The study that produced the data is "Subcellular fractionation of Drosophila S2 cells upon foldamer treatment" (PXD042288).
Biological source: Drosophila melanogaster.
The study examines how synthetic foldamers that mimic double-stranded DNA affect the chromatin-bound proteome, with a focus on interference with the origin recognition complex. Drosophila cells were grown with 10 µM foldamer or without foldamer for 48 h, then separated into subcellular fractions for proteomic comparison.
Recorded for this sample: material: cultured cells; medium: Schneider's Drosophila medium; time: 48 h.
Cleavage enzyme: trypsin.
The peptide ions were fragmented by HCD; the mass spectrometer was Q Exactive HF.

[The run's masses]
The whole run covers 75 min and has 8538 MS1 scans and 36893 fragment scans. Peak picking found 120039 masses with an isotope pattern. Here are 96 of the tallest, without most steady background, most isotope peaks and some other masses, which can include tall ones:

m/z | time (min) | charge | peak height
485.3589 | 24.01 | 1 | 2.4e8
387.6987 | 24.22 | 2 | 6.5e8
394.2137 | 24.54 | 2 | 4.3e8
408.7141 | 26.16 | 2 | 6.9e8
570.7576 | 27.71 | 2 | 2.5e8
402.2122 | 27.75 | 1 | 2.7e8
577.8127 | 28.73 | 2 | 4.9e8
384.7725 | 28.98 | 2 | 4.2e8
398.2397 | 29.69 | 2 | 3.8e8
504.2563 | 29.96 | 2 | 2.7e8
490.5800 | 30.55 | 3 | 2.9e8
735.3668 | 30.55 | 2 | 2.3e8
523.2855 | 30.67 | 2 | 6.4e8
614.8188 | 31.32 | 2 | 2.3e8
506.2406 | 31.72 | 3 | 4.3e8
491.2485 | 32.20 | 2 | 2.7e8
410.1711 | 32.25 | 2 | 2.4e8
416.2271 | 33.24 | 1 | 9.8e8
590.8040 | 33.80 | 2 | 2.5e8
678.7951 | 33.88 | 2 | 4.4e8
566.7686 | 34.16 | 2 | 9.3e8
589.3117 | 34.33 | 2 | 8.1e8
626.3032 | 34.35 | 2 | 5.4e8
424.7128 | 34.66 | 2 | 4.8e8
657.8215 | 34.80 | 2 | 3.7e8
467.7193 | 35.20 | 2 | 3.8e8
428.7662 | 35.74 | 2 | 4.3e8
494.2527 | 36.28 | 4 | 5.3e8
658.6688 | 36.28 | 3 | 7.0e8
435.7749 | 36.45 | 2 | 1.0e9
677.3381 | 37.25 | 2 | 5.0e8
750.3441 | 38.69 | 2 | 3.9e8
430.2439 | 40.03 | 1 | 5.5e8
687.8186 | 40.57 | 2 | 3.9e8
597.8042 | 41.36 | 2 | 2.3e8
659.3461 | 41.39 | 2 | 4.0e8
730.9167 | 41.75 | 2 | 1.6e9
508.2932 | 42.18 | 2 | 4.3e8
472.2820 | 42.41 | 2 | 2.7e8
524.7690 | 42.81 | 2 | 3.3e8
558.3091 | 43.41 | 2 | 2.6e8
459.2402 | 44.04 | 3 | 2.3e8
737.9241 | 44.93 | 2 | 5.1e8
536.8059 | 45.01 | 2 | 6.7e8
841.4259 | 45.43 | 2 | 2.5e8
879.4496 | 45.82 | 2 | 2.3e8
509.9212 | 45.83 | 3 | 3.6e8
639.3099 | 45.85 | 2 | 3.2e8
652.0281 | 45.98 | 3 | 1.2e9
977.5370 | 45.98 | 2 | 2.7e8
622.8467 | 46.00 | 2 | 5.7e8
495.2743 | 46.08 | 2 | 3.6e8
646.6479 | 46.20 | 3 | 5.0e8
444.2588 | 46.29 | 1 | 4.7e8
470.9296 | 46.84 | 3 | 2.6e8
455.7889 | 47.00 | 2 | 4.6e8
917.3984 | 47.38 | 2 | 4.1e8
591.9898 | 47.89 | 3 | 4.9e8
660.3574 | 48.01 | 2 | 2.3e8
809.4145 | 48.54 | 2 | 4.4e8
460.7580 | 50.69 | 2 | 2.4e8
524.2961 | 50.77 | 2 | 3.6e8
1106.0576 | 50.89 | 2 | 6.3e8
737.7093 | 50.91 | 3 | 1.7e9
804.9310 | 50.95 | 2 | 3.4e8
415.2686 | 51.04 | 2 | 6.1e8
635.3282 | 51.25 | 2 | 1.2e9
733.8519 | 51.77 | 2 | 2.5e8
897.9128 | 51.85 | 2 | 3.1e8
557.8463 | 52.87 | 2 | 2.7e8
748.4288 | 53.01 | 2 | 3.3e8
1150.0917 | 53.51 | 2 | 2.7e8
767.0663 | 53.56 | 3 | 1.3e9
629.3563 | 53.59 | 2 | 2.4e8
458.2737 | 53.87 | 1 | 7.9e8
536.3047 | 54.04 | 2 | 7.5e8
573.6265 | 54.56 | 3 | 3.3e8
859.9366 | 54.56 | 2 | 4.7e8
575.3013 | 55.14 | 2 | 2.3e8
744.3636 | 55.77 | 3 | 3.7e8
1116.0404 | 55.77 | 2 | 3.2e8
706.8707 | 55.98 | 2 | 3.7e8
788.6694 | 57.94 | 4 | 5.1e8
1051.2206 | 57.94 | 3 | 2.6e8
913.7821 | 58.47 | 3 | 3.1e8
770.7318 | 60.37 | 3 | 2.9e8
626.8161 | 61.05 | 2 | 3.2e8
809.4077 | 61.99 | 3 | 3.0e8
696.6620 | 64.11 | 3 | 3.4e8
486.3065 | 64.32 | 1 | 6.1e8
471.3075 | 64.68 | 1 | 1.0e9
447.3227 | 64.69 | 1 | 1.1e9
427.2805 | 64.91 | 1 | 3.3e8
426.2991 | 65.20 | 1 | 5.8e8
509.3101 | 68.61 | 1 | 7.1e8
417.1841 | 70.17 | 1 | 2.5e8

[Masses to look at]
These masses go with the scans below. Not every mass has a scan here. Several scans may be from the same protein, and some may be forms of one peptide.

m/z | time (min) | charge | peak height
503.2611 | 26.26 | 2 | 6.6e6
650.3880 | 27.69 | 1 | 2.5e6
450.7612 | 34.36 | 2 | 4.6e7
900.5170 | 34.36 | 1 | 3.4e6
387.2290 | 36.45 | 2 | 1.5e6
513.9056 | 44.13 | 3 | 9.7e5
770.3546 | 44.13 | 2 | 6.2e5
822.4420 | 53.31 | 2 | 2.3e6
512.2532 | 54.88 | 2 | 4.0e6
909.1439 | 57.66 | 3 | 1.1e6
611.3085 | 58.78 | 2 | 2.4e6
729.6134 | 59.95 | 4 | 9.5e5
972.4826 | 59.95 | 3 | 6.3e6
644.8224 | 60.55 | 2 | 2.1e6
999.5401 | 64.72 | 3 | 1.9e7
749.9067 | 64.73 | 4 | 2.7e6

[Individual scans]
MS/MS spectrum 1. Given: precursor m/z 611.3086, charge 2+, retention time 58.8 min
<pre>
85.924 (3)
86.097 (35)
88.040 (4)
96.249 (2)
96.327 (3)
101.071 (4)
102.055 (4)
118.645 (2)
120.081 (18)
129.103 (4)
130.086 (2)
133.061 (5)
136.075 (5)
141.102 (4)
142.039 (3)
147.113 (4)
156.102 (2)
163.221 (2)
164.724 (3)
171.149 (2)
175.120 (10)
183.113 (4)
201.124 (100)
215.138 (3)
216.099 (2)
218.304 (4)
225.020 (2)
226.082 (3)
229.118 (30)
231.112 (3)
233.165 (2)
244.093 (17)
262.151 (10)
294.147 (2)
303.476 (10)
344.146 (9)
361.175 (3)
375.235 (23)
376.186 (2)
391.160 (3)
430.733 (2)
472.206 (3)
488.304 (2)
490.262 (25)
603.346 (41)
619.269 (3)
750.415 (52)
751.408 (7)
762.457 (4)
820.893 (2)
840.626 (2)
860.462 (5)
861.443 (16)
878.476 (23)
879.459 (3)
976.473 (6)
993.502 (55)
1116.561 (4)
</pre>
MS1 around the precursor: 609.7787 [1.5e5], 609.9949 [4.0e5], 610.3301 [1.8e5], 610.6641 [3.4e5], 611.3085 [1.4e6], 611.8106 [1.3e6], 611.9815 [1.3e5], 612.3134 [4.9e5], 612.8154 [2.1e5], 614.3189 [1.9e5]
Peak assignments: 86.097 imm(L/I), 88.040 a1, 101.071 imm(Q), 120.081 imm(F), 175.120 y1, 201.124 a2, 216.099 internal-DQ-CO, 229.118 b2, 244.093 internal-DQ, 262.151 y2, 344.146 b3, 375.235 y3, 376.186 internal-FLD, 391.160 internal-DQF, 430.733 y7-H2O^2, 472.206 b4, 490.262 y4, 603.346 y5, 619.269 b5, 750.415 y6, 860.462 y7-H2O, 861.443 y7-NH3, 878.476 y7, 976.473 y8-NH3, 993.502 y8
Match: DIDQFLDISR
Chance of being right: 0.99

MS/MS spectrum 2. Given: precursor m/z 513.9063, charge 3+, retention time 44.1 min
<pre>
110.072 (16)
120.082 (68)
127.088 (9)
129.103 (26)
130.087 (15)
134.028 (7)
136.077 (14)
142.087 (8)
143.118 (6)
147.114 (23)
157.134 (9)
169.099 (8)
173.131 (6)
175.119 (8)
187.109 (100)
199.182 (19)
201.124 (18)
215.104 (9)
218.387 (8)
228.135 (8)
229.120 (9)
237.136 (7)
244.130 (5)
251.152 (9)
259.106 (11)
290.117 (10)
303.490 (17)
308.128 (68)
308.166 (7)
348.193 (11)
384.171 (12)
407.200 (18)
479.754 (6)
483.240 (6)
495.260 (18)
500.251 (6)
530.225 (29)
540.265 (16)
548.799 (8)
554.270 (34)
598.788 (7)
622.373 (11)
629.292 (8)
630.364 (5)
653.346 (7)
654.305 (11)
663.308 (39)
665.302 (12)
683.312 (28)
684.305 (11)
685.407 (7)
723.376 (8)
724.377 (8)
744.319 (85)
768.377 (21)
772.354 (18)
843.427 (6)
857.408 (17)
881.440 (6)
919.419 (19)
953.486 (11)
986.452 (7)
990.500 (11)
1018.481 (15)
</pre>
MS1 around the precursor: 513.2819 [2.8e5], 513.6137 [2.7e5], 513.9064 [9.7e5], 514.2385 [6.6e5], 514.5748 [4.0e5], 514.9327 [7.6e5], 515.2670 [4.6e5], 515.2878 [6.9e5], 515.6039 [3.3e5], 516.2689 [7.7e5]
Peak assignments: 120.082 imm(F), 129.103 y1-H2O, 130.087 y1-NH3, 147.114 y1, 187.109 a2, 201.124 internal-VE-CO, 215.104 b2, 229.120 internal-VE, 290.117 y2-H2O, 308.128 y2, 407.200 y3, 500.251 b4, 530.225 internal-ERED, 554.270 y4, 598.788 y9^2, 629.292 b5, 654.305 y10-H2O^2, 663.308 y10^2, 665.302 y5-H2O, 683.312 y5, 744.319 b6, 857.408 b7, 986.452 b8
Match: DVEREDIEFVC[+58.0055]K
Chance of being right: 0.90

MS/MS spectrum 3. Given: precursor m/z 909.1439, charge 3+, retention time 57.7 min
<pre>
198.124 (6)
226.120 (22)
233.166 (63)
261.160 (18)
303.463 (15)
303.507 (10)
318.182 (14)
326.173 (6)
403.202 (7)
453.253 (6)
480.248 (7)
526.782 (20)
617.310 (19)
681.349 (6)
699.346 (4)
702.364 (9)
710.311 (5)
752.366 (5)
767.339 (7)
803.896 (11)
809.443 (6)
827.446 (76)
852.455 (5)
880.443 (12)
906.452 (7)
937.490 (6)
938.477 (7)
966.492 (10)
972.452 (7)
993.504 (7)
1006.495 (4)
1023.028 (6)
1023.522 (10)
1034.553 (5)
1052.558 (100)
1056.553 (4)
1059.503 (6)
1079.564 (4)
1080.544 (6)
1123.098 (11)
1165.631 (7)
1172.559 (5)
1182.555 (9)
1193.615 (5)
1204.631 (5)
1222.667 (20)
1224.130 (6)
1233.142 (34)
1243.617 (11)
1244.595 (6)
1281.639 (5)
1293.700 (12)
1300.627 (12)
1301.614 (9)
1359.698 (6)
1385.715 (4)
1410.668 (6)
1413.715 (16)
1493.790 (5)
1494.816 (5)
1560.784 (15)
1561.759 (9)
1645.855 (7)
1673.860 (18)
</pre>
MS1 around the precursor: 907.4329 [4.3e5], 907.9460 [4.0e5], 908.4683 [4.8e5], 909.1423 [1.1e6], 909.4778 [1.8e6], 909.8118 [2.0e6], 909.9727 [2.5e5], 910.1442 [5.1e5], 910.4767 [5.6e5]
Peak assignments: 198.124 internal-PQ-CO, 226.120 internal-PQ, 233.166 a2, 261.160 b2, 318.182 b3, 480.248 y4, 526.782 y9^2, 617.310 y5, 681.349 b6, 702.364 internal-PQPIHE, 752.366 b14^2, 809.443 y7-H2O, 827.446 y7, 880.443 y16^2, 937.490 y8-H2O, 938.477 y8-NH3, 966.492 b9, 1023.028 y19^2, 1023.522 y19^2+i, 1034.553 y9-H2O, 1052.558 y9, 1079.564 y20^2, 1123.098 y21^2, 1165.631 y10, 1204.631 y22^2, 1222.667 y11, 1224.130 y23-H2O^2, 1233.142 y23^2, 1281.639 b24-NH3^2, 1293.700 y12, 1301.614 b12-H2O, 1493.790 y14, 1560.784 b15, 1645.855 a16, 1673.860 b16
Match: FIGYSLIGDHESLAGLPQPIHEGFK
Chance of being right: 0.90

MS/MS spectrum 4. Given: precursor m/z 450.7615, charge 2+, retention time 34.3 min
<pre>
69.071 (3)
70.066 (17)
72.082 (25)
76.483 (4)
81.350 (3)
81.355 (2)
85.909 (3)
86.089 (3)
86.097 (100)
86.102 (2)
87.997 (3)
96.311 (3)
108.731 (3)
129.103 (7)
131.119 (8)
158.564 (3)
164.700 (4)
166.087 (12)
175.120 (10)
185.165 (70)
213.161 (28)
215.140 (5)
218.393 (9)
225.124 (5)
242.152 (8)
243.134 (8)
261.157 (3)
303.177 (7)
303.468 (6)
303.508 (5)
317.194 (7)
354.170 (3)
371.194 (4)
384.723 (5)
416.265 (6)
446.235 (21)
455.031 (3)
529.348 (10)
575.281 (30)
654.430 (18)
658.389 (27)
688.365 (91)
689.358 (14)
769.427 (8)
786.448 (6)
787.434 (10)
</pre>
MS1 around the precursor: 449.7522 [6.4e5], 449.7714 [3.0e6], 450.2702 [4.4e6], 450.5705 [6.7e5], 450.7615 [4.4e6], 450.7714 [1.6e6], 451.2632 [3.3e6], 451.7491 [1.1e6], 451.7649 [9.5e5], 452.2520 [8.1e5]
Peak assignments: 72.082 imm(V), 86.097 imm(L/I), 175.120 y1, 185.165 a2, 213.161 b2, 215.140 internal-LE-CO, 225.124 internal-LE-H2O, 243.134 internal-LE, 317.194 y3, 446.235 y4, 575.281 y5, 688.365 y6, 769.427 y7-H2O, 787.434 y7
Match: LVLEEAAR
Chance of being right: 0.99
Further peaks fit a co-eluting peptide: IQELLQR, 2+, precursor 450.27. Ions: 242.152 b2, 303.177 y2, 371.194 b3, 416.265 y3, 529.348 y4, 658.389 y5, 786.448 y6

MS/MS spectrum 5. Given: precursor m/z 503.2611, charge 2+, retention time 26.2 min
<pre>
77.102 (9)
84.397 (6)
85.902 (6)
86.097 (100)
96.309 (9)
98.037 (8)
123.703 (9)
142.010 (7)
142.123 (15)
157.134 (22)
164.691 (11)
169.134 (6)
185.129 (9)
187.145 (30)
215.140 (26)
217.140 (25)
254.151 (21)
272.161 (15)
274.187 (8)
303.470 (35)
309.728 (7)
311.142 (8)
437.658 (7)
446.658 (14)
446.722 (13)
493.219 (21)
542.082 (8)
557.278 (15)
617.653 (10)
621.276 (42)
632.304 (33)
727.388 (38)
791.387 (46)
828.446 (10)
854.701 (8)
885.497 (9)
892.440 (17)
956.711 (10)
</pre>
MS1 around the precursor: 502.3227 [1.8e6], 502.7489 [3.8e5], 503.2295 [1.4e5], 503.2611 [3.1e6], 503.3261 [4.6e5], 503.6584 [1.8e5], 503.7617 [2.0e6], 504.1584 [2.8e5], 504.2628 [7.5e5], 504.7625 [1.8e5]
Peak assignments: 86.097 imm(L/I), 187.145 a2, 215.140 b2, 254.151 b3-H2O, 272.161 b3, 311.142 y5^2, 446.722 y8^2, 493.219 y4, 557.278 y5-CH4SO, 621.276 y5, 727.388 y7-CH4SO, 791.387 y7, 892.440 y8
Match: ITGIQNM(ox)GR
Chance of being right: 0.99

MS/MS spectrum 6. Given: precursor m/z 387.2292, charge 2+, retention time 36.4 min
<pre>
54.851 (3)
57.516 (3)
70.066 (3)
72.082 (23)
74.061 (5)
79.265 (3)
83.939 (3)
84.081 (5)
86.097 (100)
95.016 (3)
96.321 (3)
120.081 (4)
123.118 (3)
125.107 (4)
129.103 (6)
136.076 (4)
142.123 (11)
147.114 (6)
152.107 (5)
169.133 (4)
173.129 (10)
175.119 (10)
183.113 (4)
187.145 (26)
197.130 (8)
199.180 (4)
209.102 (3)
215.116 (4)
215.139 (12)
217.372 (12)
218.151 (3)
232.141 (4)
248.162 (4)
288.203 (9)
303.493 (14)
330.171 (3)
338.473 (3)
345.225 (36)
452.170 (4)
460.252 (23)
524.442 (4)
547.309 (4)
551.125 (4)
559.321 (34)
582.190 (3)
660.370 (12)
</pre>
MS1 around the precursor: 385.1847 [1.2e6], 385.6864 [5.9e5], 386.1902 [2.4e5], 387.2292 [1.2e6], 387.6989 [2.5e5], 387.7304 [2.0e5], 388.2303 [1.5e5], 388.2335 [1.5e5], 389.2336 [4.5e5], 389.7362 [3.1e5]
Peak assignments: 72.082 imm(V), 74.061 imm(T), 86.097 imm(L/I), 175.119 y1, 187.145 a2, 197.130 b2-H2O, 215.116 y2-NH3, 215.139 b2, 232.141 y2, 345.225 y3, 460.252 y4, 559.321 y5, 660.370 y6
Match: LTVDIGR
Chance of being right: 0.99

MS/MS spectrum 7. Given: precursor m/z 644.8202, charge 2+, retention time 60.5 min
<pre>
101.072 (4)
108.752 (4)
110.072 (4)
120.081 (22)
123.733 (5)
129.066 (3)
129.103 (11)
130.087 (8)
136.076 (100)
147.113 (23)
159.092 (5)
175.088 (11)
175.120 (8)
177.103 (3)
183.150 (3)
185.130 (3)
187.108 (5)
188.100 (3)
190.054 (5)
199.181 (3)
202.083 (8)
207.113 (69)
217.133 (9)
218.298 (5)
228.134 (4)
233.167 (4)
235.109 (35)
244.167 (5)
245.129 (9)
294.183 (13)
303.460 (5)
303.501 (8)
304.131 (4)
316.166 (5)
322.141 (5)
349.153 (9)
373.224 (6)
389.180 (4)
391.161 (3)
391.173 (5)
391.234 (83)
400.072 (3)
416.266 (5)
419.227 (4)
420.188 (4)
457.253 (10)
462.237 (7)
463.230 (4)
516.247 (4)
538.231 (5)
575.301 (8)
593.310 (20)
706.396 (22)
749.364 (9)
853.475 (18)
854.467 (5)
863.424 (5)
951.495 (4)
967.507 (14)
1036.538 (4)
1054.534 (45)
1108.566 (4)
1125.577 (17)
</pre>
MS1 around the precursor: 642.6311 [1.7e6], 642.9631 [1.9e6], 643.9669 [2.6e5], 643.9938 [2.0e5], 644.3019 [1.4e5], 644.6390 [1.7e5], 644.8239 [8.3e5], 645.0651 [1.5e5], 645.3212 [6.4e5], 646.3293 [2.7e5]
Peak assignments: no ion series assigned
Match: unidentified

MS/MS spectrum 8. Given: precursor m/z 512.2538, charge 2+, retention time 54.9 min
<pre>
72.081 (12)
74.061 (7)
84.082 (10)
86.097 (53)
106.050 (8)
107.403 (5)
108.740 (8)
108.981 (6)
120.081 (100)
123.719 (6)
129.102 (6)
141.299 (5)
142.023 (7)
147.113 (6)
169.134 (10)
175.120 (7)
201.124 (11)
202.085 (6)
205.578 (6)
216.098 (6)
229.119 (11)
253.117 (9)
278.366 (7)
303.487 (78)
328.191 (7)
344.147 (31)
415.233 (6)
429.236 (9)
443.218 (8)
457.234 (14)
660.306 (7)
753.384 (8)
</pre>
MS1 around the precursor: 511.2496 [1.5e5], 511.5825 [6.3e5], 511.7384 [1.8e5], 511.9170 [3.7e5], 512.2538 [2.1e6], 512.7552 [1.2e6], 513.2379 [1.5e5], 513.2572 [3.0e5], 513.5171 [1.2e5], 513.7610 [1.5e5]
Peak assignments: 72.081 imm(V), 74.061 imm(T), 86.097 imm(L/I), 106.050 y1, 120.081 imm(F), 201.124 a2, 216.098 internal-NT, 229.119 b2, 253.117 y2, 344.147 b3, 429.236 a4, 443.218 internal-DDIV, 457.234 b4, 753.384 b7-H2O
Match: IDDIVNTFS
Chance of being right: 0.98

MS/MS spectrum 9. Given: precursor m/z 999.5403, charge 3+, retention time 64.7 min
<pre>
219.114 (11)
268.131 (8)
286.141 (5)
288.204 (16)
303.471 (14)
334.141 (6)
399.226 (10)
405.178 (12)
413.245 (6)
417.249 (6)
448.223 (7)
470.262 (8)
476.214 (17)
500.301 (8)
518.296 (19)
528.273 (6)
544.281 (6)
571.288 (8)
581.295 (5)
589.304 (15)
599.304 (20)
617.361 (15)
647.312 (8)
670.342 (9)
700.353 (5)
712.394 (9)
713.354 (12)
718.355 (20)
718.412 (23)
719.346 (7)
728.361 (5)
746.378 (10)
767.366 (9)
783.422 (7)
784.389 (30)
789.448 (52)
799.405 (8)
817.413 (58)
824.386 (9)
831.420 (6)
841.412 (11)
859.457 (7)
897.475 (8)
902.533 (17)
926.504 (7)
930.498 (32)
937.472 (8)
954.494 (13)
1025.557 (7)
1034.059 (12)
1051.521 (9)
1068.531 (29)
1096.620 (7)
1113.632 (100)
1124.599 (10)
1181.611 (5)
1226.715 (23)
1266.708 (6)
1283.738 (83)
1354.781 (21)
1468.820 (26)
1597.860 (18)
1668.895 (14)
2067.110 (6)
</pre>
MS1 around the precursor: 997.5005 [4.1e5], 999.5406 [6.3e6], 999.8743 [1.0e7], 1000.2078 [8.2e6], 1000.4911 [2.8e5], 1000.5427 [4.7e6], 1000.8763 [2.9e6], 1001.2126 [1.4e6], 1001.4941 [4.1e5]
Peak assignments: 219.114 b2, 268.131 internal-PST-H2O, 286.141 internal-PST, 288.204 y2, 334.141 internal-FAD, 399.226 internal-IPST, 405.178 b4, 417.249 y3, 448.223 a5, 470.262 internal-PSTLA, 476.214 b5, 500.301 y9^2, 518.296 y4, 571.288 b6-H2O, 589.304 b6, 599.304 internal-PSTLAE, 617.361 y5, 718.412 y6, 789.448 y7, 799.405 b8-H2O, 817.413 b8, 902.533 y8, 930.498 b9, 1025.557 y20-NH3^2, 1034.059 y20^2, 1113.632 y10, 1226.715 y11, 1266.708 y12-NH3, 1283.738 y12, 1354.781 y13, 1468.820 y14, 1597.860 y15, 1668.895 y16, 2067.110 y20
Match: AFADALEVIPSTLAENAGLNPIATVTELR
Chance of being right: 0.99

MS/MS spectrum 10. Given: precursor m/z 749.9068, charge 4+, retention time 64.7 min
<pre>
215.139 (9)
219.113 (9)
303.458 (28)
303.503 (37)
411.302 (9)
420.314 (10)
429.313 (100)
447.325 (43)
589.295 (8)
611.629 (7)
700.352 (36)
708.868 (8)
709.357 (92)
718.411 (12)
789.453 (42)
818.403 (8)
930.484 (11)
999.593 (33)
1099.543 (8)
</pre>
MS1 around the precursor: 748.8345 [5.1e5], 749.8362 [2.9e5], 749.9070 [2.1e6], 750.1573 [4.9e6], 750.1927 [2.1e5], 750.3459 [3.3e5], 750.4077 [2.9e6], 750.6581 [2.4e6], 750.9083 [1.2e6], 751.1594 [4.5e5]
Same neutral mass as scan 9, at another charge and at about the same time. Recurring here: scan 9's b2, b6, b9, y6 and y7.
Peak assignments: 219.113 b2, 589.295 b6, 718.411 y6, 789.453 y7, 930.484 b9, 999.593 y9
Match: AFADALEVIPSTLAENAGLNPIATVTELR
Chance of being right: 0.60

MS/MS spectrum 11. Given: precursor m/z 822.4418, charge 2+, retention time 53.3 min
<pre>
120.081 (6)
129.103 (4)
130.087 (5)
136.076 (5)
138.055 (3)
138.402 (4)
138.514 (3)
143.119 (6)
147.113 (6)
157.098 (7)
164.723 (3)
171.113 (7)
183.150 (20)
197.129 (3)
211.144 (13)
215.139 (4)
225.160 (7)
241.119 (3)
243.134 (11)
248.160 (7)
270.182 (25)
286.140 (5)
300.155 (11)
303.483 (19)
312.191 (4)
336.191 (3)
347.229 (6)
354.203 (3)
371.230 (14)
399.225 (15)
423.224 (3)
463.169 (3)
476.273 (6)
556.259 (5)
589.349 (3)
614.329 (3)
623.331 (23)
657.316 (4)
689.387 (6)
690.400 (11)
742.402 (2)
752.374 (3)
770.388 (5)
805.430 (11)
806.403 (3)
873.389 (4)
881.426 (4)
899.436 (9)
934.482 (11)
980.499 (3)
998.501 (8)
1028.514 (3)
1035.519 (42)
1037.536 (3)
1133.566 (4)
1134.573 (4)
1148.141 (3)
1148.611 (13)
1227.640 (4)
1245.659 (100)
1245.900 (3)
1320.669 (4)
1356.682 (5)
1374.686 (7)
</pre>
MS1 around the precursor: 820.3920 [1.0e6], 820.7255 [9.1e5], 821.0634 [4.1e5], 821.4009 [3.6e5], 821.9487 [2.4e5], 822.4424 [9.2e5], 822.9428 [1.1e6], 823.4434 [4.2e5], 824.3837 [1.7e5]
Peak assignments: 129.103 a2, 130.087 y1-NH3, 143.119 internal-GL-CO, 147.113 y1, 157.098 b2, 171.113 internal-GL, 183.150 internal-PI-CO, 197.129 internal-IT-H2O, 211.144 internal-PI, 215.139 internal-IT, 243.134 internal-LE, 248.160 y2, 270.182 b3, 300.155 internal-GLE, 312.191 internal-PIT, 347.229 y3, 371.230 a4, 399.225 b4, 476.273 y4, 556.259 internal-PITED, 589.349 y5, 614.329 y11-H2O^2, 623.331 y11^2, 690.400 y6, 805.430 y7, 934.482 y8, 1035.519 y9, 1148.611 y10, 1227.640 y11-H2O, 1245.659 y11, 1356.682 y12-H2O, 1374.686 y12
Match: VGLEPITEDTLEVTK
Chance of being right: 0.99

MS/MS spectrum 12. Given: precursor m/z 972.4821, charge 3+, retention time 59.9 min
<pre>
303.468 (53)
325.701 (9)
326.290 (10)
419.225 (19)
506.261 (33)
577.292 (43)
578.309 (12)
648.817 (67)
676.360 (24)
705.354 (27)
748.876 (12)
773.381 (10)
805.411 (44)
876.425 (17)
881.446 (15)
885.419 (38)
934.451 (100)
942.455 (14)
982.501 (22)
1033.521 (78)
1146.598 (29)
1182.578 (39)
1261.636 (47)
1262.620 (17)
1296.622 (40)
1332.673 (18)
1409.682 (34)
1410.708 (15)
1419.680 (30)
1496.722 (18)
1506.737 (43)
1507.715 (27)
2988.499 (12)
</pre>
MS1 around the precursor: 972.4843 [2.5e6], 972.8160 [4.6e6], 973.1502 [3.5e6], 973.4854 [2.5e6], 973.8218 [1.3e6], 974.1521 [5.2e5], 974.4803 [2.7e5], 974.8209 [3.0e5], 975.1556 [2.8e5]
Peak assignments: 419.225 y4, 506.261 y5, 577.292 y6, 648.817 b12^2, 676.360 y7, 705.354 b13^2, 748.876 b14^2, 805.411 y8, 876.425 b17-H2O^2, 881.446 b8, 885.419 b17^2, 934.451 y9, 982.501 b9, 1033.521 y10, 1146.598 y11, 1182.578 b11, 1261.636 y12, 1296.622 b12, 1332.673 y13, 1409.682 b13, 1419.680 y14, 1496.722 b14, 1506.737 y15
Match: PIASLDHFTAENLSSADLVEEVASGTNK
Chance of being right: 0.99

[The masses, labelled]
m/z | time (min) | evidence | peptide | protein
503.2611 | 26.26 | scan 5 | ITGIQNM(ox)GR | CCT4
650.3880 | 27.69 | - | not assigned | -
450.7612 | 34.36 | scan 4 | LVLEEAAR | CCT4
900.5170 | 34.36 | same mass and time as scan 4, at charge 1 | LVLEEAAR | CCT4
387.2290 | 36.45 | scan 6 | LTVDIGR | Strip
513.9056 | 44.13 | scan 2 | DVEREDIEFVC[+58.0055]K | CCT4
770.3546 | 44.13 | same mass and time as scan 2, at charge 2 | DVEREDIEFVC[+58.0055]K | CCT4
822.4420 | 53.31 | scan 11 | VGLEPITEDTLEVTK | Strip
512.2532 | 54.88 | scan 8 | IDDIVNTFS | CCT4
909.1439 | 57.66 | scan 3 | FIGYSLIGDHESLAGLPQPIHEGFK | Strip
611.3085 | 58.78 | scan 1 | DIDQFLDISR | Strip
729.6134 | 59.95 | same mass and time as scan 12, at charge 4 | PIASLDHFTAENLSSADLVEEVASGTNK | CCT4
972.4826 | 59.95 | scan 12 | PIASLDHFTAENLSSADLVEEVASGTNK | CCT4
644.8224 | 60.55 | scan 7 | not assigned | -
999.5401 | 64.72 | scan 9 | AFADALEVIPSTLAENAGLNPIATVTELR | CCT4
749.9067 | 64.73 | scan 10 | AFADALEVIPSTLAENAGLNPIATVTELR (uncertain) | CCT4, if the peptide is right

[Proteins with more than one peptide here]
- Scans 1, 3, 6 and 11: 4 peptides of AT25231p (Strip, Q8IRD5). These scans cover residues 319-333, 454-463, 466-490 and 585-591 of its 927 residues.
- Scans 2, 4, 5, 8, 9 and 12: 6 peptides of T-complex protein 1 subunit delta (CCT4, Q9VK69). These scans cover residues 321-332, 338-365, 369-377, 389-396, 446-474 and 525-533 of its 533 residues. Scan 10 may belong here too.